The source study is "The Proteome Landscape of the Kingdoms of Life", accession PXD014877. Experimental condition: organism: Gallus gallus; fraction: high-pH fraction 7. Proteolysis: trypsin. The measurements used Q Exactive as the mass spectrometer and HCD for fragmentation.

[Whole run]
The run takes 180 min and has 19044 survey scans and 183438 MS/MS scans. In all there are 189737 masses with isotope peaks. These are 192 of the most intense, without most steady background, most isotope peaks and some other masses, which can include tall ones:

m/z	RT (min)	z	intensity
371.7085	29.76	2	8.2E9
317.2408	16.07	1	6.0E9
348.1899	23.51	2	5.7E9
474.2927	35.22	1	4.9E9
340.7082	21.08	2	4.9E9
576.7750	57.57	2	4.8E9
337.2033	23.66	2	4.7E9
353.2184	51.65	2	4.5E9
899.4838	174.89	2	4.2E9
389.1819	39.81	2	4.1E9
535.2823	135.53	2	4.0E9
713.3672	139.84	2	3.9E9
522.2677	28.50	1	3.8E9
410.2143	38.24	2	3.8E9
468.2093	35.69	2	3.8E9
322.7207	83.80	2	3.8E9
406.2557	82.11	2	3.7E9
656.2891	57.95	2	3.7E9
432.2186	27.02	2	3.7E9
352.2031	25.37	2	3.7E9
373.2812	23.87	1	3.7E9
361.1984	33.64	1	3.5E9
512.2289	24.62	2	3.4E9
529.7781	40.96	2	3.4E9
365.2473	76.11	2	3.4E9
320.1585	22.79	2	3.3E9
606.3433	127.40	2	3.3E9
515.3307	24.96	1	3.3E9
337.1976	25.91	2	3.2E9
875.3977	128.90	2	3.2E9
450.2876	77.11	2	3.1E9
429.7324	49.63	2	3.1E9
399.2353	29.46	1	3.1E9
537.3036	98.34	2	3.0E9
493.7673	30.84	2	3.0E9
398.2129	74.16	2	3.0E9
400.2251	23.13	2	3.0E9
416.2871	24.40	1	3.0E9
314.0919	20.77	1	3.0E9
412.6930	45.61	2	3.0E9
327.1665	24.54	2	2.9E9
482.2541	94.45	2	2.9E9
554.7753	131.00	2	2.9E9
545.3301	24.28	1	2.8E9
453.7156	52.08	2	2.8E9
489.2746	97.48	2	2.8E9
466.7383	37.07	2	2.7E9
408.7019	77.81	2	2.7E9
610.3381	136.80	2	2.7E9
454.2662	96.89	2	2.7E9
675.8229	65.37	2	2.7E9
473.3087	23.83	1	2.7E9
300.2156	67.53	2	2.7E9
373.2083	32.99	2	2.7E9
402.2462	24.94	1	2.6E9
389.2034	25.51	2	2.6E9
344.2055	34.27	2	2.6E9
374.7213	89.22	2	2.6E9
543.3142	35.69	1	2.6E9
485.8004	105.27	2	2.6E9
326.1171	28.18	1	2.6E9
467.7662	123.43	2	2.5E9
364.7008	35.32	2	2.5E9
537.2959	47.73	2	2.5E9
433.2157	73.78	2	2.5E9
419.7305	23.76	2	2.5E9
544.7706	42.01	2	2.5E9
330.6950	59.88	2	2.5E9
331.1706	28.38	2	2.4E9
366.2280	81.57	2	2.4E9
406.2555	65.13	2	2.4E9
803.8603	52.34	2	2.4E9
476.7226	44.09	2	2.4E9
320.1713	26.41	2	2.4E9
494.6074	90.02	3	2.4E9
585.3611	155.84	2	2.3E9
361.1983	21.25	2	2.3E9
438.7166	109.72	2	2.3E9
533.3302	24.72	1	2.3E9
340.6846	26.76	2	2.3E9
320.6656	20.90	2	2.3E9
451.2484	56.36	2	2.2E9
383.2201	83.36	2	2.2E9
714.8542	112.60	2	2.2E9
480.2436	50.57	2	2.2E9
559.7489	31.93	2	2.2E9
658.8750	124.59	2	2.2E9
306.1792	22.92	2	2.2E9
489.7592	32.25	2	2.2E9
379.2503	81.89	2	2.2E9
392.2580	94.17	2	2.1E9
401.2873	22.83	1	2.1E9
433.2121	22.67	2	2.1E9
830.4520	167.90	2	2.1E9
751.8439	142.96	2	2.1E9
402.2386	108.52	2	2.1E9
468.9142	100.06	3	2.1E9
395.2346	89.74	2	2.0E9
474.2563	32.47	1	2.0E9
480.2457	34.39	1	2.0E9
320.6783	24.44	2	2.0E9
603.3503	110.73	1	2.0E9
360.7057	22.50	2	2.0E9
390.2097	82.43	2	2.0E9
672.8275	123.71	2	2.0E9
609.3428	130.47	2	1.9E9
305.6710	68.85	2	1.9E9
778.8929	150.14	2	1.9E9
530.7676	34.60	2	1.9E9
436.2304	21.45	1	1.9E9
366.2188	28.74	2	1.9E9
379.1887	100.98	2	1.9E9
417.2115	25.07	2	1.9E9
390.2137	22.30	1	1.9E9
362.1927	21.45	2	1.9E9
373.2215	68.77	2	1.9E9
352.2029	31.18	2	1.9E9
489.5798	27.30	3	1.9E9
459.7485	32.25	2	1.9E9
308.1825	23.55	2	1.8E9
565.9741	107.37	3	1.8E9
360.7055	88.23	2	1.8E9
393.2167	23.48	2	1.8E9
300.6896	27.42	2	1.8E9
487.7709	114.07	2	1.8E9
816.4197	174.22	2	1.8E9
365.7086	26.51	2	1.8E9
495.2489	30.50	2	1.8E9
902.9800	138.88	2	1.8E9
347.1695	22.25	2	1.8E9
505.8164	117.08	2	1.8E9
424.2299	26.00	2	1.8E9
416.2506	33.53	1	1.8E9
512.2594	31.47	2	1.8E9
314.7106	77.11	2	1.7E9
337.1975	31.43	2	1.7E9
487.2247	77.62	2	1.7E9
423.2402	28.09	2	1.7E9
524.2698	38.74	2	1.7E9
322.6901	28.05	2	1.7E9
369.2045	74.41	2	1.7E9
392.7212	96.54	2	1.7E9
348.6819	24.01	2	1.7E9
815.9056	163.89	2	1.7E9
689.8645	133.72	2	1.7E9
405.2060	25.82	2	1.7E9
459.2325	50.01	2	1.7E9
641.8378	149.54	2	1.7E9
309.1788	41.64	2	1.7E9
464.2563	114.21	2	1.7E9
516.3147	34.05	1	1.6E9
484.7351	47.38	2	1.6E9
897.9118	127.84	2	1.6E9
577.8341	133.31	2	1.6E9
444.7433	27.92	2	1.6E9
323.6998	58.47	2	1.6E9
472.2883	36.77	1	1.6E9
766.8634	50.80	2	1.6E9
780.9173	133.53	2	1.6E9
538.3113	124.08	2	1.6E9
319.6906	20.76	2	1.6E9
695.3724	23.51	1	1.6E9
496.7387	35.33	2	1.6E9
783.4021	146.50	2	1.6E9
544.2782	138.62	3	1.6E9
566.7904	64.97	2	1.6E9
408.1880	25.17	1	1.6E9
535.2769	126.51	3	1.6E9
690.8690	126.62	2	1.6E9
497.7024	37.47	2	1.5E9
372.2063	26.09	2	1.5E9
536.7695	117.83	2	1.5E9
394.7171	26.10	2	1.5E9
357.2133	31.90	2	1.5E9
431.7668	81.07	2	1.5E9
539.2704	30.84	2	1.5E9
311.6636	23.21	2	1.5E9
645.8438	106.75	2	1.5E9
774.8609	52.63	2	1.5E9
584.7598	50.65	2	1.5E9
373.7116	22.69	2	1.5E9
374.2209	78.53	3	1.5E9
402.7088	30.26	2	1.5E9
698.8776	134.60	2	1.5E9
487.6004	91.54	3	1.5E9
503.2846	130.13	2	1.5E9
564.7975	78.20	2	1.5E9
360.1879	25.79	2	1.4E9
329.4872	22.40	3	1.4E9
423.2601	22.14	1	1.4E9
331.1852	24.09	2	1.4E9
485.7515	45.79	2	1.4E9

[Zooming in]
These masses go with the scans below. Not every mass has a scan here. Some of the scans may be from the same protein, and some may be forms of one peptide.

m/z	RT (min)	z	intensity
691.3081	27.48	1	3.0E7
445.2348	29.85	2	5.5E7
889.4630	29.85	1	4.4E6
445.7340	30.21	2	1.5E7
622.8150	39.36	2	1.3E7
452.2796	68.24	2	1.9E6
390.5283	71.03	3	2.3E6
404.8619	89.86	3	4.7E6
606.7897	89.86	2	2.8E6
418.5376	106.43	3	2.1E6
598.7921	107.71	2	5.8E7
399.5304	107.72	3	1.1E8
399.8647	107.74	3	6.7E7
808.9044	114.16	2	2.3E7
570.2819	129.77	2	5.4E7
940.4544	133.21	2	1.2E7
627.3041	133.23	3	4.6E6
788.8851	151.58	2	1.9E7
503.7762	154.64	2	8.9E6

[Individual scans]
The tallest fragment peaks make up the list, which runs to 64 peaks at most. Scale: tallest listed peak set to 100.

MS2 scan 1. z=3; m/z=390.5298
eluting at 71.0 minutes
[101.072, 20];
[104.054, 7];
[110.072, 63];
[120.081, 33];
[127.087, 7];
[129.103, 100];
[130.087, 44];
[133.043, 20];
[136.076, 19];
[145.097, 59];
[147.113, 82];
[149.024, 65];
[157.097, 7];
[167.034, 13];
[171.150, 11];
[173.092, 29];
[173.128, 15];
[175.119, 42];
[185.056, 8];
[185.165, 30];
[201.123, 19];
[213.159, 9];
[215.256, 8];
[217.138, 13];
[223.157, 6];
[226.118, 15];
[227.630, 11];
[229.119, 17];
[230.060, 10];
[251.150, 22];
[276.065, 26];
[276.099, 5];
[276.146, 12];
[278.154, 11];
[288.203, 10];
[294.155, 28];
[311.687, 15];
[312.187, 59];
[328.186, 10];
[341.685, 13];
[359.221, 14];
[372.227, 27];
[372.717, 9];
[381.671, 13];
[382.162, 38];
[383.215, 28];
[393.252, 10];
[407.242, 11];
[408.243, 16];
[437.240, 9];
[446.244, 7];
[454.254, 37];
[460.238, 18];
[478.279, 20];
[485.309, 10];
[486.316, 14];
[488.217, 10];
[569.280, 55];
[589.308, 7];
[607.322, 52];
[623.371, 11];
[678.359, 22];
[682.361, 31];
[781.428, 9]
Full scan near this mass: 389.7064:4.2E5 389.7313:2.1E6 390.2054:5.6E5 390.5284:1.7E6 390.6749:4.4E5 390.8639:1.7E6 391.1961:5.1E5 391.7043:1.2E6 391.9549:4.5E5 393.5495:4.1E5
Peak assignments:
- 175.119: y1 +R
- 383.215: y3 +AH
- 454.254: y4 +A
- 227.630: y4++
- 569.280: y5 +D
- 682.361: y6 +L
- 341.685: y6++
- 781.428: y7 +V
- 276.065: b2 +C[+57.0215]D
- 488.217: b4 +LV
- 133.043: a1
- 328.186: int(DLV)
- 110.072: imm H
Top hit: C[+57.0215]DLVLDAAHR
Assignment confidence: 0.98
Source protein: Ataxin 2 (ATXN2, A0A8V1ABQ1)

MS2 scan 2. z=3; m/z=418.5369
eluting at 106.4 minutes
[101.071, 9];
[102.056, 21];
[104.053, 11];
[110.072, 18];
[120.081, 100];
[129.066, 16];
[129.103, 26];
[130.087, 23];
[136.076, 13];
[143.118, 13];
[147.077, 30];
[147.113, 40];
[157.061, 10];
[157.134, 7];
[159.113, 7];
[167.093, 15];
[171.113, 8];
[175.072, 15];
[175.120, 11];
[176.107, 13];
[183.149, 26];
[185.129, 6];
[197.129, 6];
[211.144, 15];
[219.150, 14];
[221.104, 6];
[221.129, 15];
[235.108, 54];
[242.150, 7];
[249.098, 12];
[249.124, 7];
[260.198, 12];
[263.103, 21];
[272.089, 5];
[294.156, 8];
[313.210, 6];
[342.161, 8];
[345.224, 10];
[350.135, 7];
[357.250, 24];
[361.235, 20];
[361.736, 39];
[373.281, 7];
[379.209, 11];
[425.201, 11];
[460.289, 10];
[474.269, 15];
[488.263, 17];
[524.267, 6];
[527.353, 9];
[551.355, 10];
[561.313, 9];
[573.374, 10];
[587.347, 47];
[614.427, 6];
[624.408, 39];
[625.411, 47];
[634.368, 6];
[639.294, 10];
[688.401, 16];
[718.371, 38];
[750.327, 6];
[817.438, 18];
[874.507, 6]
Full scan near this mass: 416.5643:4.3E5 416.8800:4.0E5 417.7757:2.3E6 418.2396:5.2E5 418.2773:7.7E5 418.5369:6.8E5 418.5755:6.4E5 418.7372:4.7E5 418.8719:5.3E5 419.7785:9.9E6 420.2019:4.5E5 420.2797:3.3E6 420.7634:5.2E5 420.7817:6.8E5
Peak assignments:
- 147.113: y1 +K
- 488.263: y3 +H[+57.0215]F
- 718.371: y5 +MV
- 817.438: y6 +V
- 175.072: b2 +SS
- 129.103: y1-H2O
- 130.087: y1-NH3
- 157.061: b2-H2O
- 272.089: b3-H2O
- 147.077: a2
- 350.135: int(SDF)
- 524.267: int(VMVH[+57.0215])
- 104.053: imm M
- 110.072: imm H
- 120.081: imm F
Top hit: SSDFVMVH[+57.0215]FK
Assignment confidence: 0.75
Source protein: Ataxin 2 (ATXN2, A0A8V1ABQ1), if the peptide is right

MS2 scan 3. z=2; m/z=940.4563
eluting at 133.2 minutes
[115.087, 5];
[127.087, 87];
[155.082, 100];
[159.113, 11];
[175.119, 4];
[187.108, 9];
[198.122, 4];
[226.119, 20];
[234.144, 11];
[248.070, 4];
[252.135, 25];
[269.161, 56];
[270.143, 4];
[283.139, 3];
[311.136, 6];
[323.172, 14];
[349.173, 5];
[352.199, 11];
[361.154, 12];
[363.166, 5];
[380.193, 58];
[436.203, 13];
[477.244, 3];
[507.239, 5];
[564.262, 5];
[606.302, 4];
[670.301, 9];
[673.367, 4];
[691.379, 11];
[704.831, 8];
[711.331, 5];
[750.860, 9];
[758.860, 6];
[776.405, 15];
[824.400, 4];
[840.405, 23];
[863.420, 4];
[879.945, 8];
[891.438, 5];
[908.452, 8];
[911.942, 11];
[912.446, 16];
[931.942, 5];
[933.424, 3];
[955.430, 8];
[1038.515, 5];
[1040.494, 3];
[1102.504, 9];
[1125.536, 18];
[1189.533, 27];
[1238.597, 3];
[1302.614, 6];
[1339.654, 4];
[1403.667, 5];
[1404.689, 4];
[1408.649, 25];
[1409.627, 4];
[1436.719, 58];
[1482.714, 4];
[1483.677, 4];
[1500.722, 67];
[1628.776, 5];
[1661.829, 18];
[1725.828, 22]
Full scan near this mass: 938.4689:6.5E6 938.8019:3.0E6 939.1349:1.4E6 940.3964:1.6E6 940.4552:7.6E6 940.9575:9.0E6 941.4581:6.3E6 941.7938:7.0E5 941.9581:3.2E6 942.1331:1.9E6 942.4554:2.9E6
Peak assignments:
- 175.119: y1 +R
- 436.203: y3 +NM[+15.9949]
- 507.239: y4 +A
- 670.301: y5 +Y
- 840.405: y7 +GI
- 955.430: y8 +D
- 1102.504: y9 +F
- 1189.533: y10 +S
- 1302.614: y11 +I
- 1403.667: y12 +T
- 1500.722: y13 +P
- 750.860: y13++
- 1628.776: y14 +Q
- 1725.828: y15 +P
- 863.420: y15++
- 911.942: y16++ +P
- 155.082: b2 +GP
- 252.135: b3 +P
- 380.193: b4 +Q
- 477.244: b5 +P
- 691.379: b7 +TI
- 606.302: y5-CH4SO
- 776.405: y7-CH4SO
- 891.438: y8-CH4SO
- 1125.536: y10-CH4SO
- 1436.719: y13-CH4SO
- 1482.714: y13-H2O
- 1661.829: y15-CH4SO
- 879.945: y16-CH4SO++
- 363.166: b4-NH3
- 673.367: b7-H2O
- 908.452: b9-NH3
- 127.087: a2
- 352.199: a4
- 931.942: parent-NH3++
- 198.122: int(PQ-CO)
- 226.119: int(PQ)
- 323.172: int(PPQ)
- 912.446: y16++ isotope
Top hit: GPPQPTISFDGIYANM[+15.9949]R
Assignment confidence: 0.99
Source protein: Ataxin 2 (ATXN2, A0A8V1ABQ1)

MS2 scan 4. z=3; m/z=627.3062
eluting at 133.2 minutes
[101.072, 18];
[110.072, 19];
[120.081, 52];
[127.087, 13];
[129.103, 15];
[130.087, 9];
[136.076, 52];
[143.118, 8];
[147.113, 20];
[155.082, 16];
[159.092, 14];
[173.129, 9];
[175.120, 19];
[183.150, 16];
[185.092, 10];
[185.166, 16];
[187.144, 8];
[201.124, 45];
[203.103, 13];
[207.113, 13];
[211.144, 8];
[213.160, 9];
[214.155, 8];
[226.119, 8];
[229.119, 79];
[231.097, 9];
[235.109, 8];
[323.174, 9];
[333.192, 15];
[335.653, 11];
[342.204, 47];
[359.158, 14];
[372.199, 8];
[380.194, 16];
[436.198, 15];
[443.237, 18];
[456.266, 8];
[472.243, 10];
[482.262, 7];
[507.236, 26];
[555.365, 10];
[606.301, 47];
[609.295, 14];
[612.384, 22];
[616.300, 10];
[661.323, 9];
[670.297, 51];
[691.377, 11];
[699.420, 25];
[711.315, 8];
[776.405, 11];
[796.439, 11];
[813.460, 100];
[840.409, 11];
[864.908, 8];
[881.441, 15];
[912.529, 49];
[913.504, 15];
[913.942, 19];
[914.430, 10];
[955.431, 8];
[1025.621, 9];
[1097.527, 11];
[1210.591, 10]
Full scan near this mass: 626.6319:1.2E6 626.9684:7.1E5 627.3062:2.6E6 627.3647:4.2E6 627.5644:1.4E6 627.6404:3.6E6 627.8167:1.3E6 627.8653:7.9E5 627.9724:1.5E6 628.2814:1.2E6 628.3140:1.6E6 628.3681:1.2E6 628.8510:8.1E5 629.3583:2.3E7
Same neutral mass as scan 3, in a different charge state and at about the same time. The peaks in common include that scan's b4, b7, y1, y3, y4, y5, y7 and y8.
Peak assignments:
- 175.120: y1 +R
- 436.198: y3 +NM[+15.9949]
- 507.236: y4 +A
- 670.297: y5 +Y
- 335.653: y5++
- 840.409: y7 +GI
- 955.431: y8 +D
- 155.082: b2 +GP
- 380.194: b4 +PQ
- 691.377: b7 +PTI
- 1097.527: b11
- 372.199: y3-CH4SO
- 443.237: y4-CH4SO
- 606.301: y5-CH4SO
- 776.405: y7-CH4SO
- 127.087: a2
- 323.174: int(PPQ)
- 661.323: int(PTISFD)
- 101.072: imm Q
- 120.081: imm F
- 136.076: imm Y
Top hit: GPPQPTISFDGIYANM[+15.9949]R
Assignment confidence: 0.99
Source protein: Ataxin 2 (ATXN2, A0A8V1ABQ1)

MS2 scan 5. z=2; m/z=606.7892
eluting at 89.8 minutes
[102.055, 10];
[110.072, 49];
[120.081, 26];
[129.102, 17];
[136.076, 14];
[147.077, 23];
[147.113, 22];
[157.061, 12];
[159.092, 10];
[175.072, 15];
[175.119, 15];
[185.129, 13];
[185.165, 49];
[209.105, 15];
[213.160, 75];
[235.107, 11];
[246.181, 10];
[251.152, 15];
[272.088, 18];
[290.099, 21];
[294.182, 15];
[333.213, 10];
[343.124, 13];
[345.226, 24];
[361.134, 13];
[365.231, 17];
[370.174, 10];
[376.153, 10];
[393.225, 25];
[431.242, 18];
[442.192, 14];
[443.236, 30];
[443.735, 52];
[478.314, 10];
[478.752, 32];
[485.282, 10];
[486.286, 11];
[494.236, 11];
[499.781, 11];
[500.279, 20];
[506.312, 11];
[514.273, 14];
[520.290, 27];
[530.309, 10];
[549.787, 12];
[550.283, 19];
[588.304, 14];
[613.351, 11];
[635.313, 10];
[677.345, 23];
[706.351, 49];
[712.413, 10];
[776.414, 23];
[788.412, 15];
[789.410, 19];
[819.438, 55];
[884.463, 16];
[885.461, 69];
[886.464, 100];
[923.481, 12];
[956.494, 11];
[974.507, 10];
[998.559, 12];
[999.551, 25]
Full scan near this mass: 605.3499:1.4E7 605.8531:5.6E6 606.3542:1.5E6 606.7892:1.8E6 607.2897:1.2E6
Peak assignments:
- 147.113: y1 +K
- 294.182: y2 +F
- 431.242: y3 +H
- 530.309: y4 +V
- 677.345: y5 +M[+15.9949]
- 776.414: y6 +V
- 923.481: y7 +F
- 175.072: b2 +SS
- 290.099: b3 +D
- 129.102: y1-H2O
- 613.351: y5-CH4SO
- 712.413: y6-CH4SO
- 974.507: y8-CH4SO
- 157.061: b2-H2O
- 272.088: b3-H2O
- 147.077: a2
- 110.072: imm H
- 120.081: imm F
Top hit: SSDFVM[+15.9949]VHFK
Assignment confidence: 0.99
Source protein: Ataxin 2 (ATXN2, A0A8V1ABQ1)
Another precursor seems to contribute: IAAHLADFTPR [z=2] - y1 175.119, b2 185.129, b4 393.225, b5 506.312, y4 520.290, y5 635.313, y6 706.351, y7 819.438, y8 956.494

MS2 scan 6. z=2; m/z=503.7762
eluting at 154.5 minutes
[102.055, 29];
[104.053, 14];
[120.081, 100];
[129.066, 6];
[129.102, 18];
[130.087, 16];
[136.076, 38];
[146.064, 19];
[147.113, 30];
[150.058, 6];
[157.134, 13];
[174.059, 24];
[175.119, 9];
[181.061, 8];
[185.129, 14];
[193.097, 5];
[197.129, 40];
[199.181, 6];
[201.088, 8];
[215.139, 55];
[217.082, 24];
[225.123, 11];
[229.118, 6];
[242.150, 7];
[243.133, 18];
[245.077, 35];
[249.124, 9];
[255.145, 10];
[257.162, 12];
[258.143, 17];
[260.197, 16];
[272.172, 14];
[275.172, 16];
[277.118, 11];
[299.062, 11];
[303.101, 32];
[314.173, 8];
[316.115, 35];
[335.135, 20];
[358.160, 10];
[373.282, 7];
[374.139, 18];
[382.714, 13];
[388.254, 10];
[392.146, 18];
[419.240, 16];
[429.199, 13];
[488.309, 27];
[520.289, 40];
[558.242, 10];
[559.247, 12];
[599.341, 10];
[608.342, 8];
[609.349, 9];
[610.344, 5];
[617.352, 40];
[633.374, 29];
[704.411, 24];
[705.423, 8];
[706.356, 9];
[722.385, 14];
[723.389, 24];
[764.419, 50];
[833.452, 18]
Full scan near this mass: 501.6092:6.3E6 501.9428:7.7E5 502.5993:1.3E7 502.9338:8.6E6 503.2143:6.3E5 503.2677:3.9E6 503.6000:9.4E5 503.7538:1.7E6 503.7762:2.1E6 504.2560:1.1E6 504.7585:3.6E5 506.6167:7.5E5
Peak assignments:
- 147.113: y1 +K
- 260.197: y2 +L
- 373.282: y3 +L
- 488.309: y4 +D
- 617.352: y5 +E
- 764.419: y6 +F
- 382.714: y6++
- 243.133: b2 +EL
- 129.102: y1-H2O
- 130.087: y1-NH3
- 599.341: y5-H2O
- 225.123: b2-H2O
- 102.055: a1
- 215.139: a2
- 358.160: int(EDL)
- 392.146: int(FED)
- 120.081: imm F
Top hit: ELFEDLLK
Assignment confidence: 0.50
Other possibilities: EIFEDLLK (prob. 0.50)
I/L variants: identical fragment masses.
Source protein: Spartin (SPG20, A0A8V0XY54)
Another precursor seems to contribute: DEALELINGYIQK [z=3] - b2 245.077, y2 275.172, b3 316.115, y3 388.254, b4 429.199, b5 558.242, y5 608.342, y6 722.385

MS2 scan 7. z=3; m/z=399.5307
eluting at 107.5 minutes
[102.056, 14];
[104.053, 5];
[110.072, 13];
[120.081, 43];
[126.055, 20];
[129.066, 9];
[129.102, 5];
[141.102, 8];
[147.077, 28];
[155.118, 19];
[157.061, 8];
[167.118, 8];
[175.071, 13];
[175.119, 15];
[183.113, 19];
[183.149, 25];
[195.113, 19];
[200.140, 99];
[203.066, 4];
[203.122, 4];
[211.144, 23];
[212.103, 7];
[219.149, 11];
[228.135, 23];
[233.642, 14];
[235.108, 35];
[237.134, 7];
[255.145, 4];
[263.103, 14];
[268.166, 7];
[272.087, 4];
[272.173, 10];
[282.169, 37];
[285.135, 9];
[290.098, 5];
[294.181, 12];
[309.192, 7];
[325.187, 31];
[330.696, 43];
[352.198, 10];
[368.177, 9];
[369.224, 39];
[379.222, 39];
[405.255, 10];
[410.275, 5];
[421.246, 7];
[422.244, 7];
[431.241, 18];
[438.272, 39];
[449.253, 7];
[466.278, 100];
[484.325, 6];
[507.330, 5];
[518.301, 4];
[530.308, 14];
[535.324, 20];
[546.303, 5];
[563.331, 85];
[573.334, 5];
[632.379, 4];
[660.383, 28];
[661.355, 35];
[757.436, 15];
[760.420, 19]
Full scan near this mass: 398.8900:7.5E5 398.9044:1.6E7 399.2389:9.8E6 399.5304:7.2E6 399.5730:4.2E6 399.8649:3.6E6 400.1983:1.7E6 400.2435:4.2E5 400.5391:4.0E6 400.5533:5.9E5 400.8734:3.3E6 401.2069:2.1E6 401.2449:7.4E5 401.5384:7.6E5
Compared with scan 5, this peptide measures about 15.99 Da lighter. Shared peaks include that scan's b2, b3, y2, y3 and y4. Shifted by that mass: that scan's y5 to 661.355, y6 to 760.420.
Peak assignments:
- 294.181: y2 +FK
- 431.241: y3 +H
- 530.308: y4 +V
- 661.355: y5 +M
- 760.420: y6 +V
- 175.071: b2 +SS
- 290.098: b3 +D
- 129.102: y1-H2O
- 157.061: b2-H2O
- 272.087: b3-H2O
- 147.077: a2
- 104.053: imm M
- 110.072: imm H
- 120.081: imm F
Top hit: SSDFVMVHFK
Assignment confidence: 0.99
Source protein: Ataxin 2 (ATXN2, A0A8V1ABQ1)
Another precursor seems to contribute: NLPLPPPPPPR [z=3] - y1 175.119, b2 228.135, y2 272.173, b3 325.187, y3 369.224, b4 438.272, y4 466.278, b5 535.324, y5 563.331, b6 632.379, y6 660.383, y7 757.436

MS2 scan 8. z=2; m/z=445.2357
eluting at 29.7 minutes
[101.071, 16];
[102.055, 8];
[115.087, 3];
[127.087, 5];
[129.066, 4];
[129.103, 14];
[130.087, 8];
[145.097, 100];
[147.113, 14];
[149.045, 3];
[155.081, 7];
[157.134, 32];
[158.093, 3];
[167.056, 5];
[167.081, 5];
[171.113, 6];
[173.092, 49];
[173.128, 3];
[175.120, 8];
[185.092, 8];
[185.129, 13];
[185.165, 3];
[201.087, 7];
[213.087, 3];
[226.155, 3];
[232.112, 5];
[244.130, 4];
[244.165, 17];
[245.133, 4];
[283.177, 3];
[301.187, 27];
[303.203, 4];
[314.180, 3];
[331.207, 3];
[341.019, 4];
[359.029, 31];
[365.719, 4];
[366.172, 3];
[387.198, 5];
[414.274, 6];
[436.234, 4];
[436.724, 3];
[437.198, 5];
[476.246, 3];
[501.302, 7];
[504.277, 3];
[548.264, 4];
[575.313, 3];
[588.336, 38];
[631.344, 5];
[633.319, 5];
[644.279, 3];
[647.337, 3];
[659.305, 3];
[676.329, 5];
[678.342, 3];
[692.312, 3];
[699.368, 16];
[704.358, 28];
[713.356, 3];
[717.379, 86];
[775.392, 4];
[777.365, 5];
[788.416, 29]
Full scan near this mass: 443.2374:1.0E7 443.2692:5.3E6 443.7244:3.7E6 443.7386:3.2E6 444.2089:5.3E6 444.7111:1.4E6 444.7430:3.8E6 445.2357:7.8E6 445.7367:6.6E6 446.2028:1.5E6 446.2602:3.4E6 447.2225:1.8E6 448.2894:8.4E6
Peak assignments:
- 147.113: y1 +K
- 244.165: y2 +P
- 301.187: y3 +G
- 414.274: y4 +L
- 501.302: y5 +S
- 588.336: y6 +S
- 717.379: y7 +E
- 788.416: y8 +A
- 173.092: b2 +TA
- 129.103: y1-H2O
- 130.087: y1-NH3
- 226.155: y2-H2O
- 283.177: y3-H2O
- 699.368: y7-H2O
- 155.081: b2-H2O
- 145.097: a2
- 436.234: parent-H2O++
- 436.724: parent-NH3++
- 171.113: int(LG)
- 201.087: int(AE)
- 102.055: imm E
Top hit: TAESSLGPK
Assignment confidence: 0.99
Source protein: Ataxin 2 (ATXN2, A0A8V1ABQ1)

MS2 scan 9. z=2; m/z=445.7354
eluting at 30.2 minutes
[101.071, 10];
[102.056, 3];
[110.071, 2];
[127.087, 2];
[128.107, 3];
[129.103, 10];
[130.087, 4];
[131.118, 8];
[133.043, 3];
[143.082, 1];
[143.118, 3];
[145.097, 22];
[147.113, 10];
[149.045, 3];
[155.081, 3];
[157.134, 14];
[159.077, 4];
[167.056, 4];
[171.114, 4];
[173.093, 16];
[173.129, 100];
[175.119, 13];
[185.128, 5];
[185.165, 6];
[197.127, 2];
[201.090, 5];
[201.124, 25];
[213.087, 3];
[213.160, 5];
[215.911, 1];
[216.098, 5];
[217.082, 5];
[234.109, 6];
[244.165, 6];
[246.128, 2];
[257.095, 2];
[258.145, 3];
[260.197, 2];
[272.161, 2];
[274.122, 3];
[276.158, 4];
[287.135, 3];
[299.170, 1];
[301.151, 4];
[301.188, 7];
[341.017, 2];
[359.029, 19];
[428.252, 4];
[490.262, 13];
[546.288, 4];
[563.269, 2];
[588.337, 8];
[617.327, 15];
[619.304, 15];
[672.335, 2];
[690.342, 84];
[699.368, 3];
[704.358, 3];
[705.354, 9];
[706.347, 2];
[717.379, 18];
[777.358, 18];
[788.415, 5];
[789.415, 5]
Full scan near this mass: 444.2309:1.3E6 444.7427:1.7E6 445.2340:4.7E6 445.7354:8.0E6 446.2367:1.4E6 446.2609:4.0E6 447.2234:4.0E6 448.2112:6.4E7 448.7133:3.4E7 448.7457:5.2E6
Peak assignments:
- 147.113: y1 +K
- 244.165: y2 +P
- 301.188: y3 +G
- 588.337: y6 +SSL
- 717.379: y7 +E
- 788.415: y8 +A
- 173.093: b2 +TA
- 129.103: y1-H2O
- 130.087: y1-NH3
- 699.368: y7-H2O
- 155.081: b2-H2O
- 145.097: a2
- 102.056: imm E
- 789.415: y8 isotope
Top hit: TAESSLGPK picked at isotope +1
Assignment confidence: 0.99
Source protein: Ataxin 2 (ATXN2, A0A8V1ABQ1)

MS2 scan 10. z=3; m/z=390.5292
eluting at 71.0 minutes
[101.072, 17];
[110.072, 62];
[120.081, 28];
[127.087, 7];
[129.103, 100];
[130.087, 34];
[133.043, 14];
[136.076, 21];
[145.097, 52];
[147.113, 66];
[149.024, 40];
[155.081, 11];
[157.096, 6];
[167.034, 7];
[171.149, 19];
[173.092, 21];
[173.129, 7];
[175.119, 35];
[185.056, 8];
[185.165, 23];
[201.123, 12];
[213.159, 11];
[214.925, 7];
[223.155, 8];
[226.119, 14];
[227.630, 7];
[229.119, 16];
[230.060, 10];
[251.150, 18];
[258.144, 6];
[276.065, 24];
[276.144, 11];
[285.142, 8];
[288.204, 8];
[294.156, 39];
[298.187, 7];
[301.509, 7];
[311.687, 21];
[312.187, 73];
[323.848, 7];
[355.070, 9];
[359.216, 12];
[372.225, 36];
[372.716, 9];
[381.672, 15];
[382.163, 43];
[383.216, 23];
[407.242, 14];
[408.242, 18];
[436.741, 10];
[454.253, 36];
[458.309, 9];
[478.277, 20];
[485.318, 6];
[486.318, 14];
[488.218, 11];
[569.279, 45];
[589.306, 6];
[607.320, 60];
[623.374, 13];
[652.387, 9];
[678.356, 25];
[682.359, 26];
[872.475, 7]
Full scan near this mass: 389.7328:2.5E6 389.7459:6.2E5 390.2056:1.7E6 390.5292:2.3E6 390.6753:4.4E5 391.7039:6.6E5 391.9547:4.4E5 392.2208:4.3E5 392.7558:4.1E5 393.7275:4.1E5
Same precursor as scan 1 and at about the same time. Shared peaks include that scan's b2, b4, y1, y3, y4, y4++, y5 and y6.
Peak assignments:
- 175.119: y1 +R
- 383.216: y3 +AH
- 454.253: y4 +A
- 227.630: y4++
- 569.279: y5 +D
- 285.142: y5++
- 682.359: y6 +L
- 276.065: b2 +C[+57.0215]D
- 488.218: b4 +LV
- 133.043: a1
- 110.072: imm H
Top hit: C[+57.0215]DLVLDAAHR
Assignment confidence: 0.98
Source protein: Ataxin 2 (ATXN2, A0A8V1ABQ1)

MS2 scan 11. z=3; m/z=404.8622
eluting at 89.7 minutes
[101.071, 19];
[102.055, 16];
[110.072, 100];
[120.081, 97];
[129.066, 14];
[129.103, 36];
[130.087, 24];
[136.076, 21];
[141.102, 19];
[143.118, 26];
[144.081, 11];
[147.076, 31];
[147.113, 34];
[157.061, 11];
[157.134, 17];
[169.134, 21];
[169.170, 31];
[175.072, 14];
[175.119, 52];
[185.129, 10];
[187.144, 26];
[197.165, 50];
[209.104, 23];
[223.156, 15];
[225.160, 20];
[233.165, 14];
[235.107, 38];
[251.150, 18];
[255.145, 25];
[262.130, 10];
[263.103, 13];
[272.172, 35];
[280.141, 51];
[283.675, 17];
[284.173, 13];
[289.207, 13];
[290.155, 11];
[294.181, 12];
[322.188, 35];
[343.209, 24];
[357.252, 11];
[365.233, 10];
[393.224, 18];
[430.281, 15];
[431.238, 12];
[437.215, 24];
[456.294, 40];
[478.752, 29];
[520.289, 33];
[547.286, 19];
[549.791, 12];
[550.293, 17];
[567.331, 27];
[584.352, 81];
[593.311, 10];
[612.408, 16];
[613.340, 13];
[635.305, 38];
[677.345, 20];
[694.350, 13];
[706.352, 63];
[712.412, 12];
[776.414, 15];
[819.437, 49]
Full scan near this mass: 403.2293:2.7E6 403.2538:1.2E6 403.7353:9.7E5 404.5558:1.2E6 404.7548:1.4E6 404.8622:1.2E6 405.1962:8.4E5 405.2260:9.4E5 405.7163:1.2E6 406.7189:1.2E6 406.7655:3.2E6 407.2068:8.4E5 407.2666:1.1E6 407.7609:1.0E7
Same neutral mass as scan 5, at another charge and at about the same time. Shared peaks include that scan's b2, y1, y2, y3, y5 and y6.
Peak assignments:
- 147.113: y1 +K
- 294.181: y2 +F
- 431.238: y3 +H
- 677.345: y5 +M[+15.9949]V
- 776.414: y6 +V
- 175.072: b2 +SS
- 129.103: y1-H2O
- 130.087: y1-NH3
- 712.412: y6-CH4SO
- 157.061: b2-H2O
- 147.076: a2
- 110.072: imm H
- 120.081: imm F
Top hit: SSDFVM[+15.9949]VHFK
Assignment confidence: 0.99
Source protein: Ataxin 2 (ATXN2, A0A8V1ABQ1)
Another precursor seems to contribute: IAAHLADFTPR [z=3] - y1 175.119, b2 185.129, y2 272.172, b4 393.224, y4 520.289, y6 706.352, y7 819.437

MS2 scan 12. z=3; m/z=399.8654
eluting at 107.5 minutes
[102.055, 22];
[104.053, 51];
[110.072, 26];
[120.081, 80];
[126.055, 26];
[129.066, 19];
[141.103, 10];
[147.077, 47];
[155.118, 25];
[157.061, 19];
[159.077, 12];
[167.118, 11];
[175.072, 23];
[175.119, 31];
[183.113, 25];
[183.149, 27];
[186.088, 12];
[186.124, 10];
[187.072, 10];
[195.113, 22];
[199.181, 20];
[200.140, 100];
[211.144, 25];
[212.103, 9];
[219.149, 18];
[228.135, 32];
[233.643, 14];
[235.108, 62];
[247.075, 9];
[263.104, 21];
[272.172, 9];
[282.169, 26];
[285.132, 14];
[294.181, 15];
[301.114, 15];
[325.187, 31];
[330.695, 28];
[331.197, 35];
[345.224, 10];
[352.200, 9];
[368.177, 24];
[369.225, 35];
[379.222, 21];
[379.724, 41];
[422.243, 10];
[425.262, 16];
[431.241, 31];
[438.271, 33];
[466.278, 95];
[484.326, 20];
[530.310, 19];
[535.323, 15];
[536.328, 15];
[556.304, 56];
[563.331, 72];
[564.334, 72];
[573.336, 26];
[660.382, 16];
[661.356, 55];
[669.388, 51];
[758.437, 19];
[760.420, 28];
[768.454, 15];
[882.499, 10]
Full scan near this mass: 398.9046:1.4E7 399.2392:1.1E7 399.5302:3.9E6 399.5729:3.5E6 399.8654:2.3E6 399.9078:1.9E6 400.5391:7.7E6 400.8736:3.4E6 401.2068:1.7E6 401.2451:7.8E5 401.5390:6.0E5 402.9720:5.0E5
Peak assignments:
- 294.181: y2 +FK
- 431.241: y3 +H
- 530.310: y4 +V
- 661.356: y5 +M
- 760.420: y6 +V
- 175.072: b2 +SS
- 157.061: b2-H2O
- 147.077: a2
- 368.177: int(MVH)
- 104.053: imm M
- 110.072: imm H
- 120.081: imm F
Top hit: SSDFVMVHFK picked at isotope +1
Assignment confidence: 0.90
Source protein: Ataxin 2 (ATXN2, A0A8V1ABQ1)

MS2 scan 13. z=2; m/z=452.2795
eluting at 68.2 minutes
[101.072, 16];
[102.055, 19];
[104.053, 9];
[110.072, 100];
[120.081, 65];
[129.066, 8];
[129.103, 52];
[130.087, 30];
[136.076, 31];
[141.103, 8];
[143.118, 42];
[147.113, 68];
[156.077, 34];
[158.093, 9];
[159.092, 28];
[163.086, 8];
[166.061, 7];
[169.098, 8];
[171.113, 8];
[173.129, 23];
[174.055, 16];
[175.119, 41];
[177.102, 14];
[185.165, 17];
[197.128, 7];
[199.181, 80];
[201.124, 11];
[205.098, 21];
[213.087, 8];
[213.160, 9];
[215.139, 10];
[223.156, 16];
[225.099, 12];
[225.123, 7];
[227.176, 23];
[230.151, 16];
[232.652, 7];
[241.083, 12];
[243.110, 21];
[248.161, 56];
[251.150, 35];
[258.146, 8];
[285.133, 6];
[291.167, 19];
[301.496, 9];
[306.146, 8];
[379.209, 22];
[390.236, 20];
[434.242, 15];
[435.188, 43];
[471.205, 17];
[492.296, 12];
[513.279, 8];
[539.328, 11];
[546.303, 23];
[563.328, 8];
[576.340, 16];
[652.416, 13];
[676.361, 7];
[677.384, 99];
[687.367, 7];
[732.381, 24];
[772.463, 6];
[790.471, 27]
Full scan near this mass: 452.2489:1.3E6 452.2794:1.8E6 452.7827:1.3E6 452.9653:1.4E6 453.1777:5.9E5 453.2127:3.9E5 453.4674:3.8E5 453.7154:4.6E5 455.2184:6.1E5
Peak assignments:
- 147.113: y1 +K
- 291.167: y3 +GS
- 390.236: y4 +V
- 576.340: y6 +SV
- 677.384: y7 +T
- 790.471: y8 +L
- 227.176: b2 +IL
- 129.103: y1-H2O
- 130.087: y1-NH3
- 772.463: y8-H2O
- 199.181: a2
Top hit: ILTSVVGSK
Assignment confidence: 0.95
Source protein: Ataxin 2 (ATXN2, A0A8V1ABQ1)

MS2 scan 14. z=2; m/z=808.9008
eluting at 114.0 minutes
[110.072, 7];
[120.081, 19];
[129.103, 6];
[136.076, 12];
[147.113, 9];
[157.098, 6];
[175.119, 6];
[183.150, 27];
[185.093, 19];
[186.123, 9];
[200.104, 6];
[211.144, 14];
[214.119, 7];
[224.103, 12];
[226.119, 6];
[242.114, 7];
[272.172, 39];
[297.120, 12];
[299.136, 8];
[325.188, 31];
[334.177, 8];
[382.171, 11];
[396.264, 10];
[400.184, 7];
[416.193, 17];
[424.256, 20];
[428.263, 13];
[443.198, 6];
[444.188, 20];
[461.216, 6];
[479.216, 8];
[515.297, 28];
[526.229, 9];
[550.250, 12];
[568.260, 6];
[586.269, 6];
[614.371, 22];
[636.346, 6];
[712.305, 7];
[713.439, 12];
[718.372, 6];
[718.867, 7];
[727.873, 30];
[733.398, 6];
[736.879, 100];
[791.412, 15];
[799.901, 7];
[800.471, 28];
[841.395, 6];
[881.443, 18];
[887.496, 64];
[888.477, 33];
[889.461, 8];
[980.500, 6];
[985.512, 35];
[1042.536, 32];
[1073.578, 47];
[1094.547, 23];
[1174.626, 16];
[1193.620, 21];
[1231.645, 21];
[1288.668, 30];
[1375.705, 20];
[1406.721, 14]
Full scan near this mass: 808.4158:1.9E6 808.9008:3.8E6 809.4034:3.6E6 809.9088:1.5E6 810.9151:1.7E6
Peak assignments:
- 175.119: y1 +R
- 272.172: y2 +P
- 428.263: y4 +GV
- 515.297: y5 +S
- 614.371: y6 +V
- 713.439: y7 +V
- 800.471: y8 +S
- 887.496: y9 +S
- 1073.578: y10 +W
- 1174.626: y11 +T
- 1231.645: y12 +G
- 1288.668: y13 +G
- 1375.705: y14 +S
- 736.879: y15++ +P
- 242.114: b3 +GSP
- 727.873: y15-H2O++
- 224.103: b3-H2O
- 526.229: b7-H2O
- 712.305: b8-H2O
- 214.119: a3
- 799.901: parent-H2O++
- 129.103: int(GV-CO)
- 157.098: int(GV)
- 185.093: int(SP)
- 299.136: int(PSGG)
- 400.184: int(PSGGT)
Top hit: GSPSGGTWSSVVSGVPR
Assignment confidence: 0.90
Source protein: Ataxin 2 (ATXN2, A0A8V1ABQ1)

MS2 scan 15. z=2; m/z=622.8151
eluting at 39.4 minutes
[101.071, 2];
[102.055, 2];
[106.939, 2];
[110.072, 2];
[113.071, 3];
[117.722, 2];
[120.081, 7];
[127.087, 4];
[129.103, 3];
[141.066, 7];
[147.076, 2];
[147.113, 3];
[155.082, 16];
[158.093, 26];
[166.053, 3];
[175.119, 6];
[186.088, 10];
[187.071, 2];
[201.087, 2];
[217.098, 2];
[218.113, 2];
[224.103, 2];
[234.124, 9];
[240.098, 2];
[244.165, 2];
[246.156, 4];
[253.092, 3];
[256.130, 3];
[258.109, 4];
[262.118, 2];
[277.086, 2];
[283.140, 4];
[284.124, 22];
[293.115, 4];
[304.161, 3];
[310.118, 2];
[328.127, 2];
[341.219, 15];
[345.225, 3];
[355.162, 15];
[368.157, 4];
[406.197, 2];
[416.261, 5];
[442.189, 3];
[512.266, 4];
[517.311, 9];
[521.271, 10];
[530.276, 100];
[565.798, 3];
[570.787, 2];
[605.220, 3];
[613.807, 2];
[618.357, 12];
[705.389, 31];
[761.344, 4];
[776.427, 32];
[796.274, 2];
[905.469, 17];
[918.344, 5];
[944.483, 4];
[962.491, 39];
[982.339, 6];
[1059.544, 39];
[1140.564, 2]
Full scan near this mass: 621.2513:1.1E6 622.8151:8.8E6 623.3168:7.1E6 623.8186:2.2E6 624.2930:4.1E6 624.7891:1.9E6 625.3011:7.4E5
Peak assignments:
- 175.119: y1 +R
- 246.156: y2 +A
- 345.225: y3 +V
- 416.261: y4 +A
- 517.311: y5 +T
- 618.357: y6 +T
- 705.389: y7 +S
- 776.427: y8 +A
- 905.469: y9 +E
- 962.491: y10 +G
- 1059.544: y11 +P
- 530.276: y11++
- 565.798: y12++ +A
- 186.088: b2 +NA
- 283.140: b3 +P
- 944.483: y10-H2O
- 521.271: y11-H2O++
- 158.093: a2
- 613.807: parent-H2O++
- 127.087: int(PG-CO)
- 155.082: int(PG)
- 187.071: int(GE)
- 201.087: int(EA)
- 240.098: int(GEA-H2O)
- 258.109: int(GEA)
- 284.124: int(PGE)
- 355.162: int(APGE)
- 102.055: imm E
Top hit: NAPGEASTTAVAR
Assignment confidence: 0.99
Source protein: Ataxin 2 (ATXN2, A0A8V1ABQ1)

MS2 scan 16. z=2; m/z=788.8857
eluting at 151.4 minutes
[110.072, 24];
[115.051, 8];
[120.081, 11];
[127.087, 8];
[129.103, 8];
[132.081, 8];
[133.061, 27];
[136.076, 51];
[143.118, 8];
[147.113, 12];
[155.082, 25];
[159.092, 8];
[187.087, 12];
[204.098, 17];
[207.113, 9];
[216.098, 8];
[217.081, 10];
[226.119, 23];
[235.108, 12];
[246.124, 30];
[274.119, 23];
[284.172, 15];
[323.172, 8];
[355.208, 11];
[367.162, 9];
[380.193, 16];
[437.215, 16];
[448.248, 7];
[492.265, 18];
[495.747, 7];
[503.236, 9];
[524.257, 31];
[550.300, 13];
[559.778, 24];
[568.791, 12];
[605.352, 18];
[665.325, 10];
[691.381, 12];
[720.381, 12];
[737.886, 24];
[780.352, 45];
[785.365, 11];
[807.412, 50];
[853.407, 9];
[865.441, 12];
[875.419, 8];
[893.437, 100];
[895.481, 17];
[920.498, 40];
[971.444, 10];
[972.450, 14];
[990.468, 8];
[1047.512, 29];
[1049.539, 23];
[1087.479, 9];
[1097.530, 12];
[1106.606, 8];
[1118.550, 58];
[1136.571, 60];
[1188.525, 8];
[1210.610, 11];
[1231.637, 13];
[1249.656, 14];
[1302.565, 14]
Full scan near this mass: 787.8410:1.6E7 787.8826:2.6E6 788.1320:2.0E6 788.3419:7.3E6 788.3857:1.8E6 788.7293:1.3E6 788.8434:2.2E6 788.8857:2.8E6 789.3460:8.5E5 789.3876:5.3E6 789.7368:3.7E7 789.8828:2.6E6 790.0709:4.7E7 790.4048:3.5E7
Compared with scan 4, this peptide measures about 303.14 Da lighter. Recurring here: scan 4's b2, b4, b7 and b11. Shifted by that mass: that scan's y3 to 133.061 (y1 here), y4 to 204.098 (y2 here), y5 to 367.162 (y3 here).
Peak assignments:
- 133.061: y1 +N
- 204.098: y2 +A
- 367.162: y3 +Y
- 155.082: b2 +GP
- 380.193: b4 +PQ
- 691.381: b7 +PTI
- 1097.530: b11
- 1210.610: b12 +I
- 115.051: y1-H2O
- 127.087: a2
- 120.081: imm F
- 136.076: imm Y
Top hit: GPPQPTISFDGIYAN
Assignment confidence: 0.90
Source protein: Ataxin 2 (ATXN2, A0A8V1ABQ1)

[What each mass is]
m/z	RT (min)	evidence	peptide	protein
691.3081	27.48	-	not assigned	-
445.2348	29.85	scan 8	TAESSLGPK	ATXN2
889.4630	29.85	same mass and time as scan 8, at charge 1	TAESSLGPK	ATXN2
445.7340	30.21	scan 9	TAESSLGPK picked at isotope +1	ATXN2
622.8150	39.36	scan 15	NAPGEASTTAVAR	ATXN2
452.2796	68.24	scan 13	ILTSVVGSK	ATXN2
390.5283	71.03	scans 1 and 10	C[+57.0215]DLVLDAAHR	ATXN2
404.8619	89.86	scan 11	SSDFVM[+15.9949]VHFK	ATXN2
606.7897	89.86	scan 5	SSDFVM[+15.9949]VHFK	ATXN2
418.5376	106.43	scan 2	SSDFVMVH[+57.0215]FK (uncertain)	ATXN2, if the peptide is right
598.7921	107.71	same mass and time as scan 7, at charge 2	SSDFVMVHFK	ATXN2
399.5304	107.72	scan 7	SSDFVMVHFK	ATXN2
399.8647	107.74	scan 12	SSDFVMVHFK picked at isotope +1	ATXN2
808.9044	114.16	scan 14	GSPSGGTWSSVVSGVPR	ATXN2
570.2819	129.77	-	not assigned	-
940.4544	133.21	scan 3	GPPQPTISFDGIYANM[+15.9949]R	ATXN2
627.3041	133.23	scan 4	GPPQPTISFDGIYANM[+15.9949]R	ATXN2
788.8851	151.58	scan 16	GPPQPTISFDGIYAN	ATXN2
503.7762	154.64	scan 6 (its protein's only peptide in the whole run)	ELFEDLLK (I or L uncertain)	SPG20 (rests on one peptide)

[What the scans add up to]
- Scans 1, 3, 4, 5, 7, 8, 9, 10, 11, 12, 13, 14, 15 and 16: 8 peptides of Ataxin 2 (ATXN2, A0A8V1ABQ1). These scans cover residues 57-73, 77-85, 107-116, 118-126, 138-147 and 389-418 of its 1031 residues. Scan 2 may belong here too.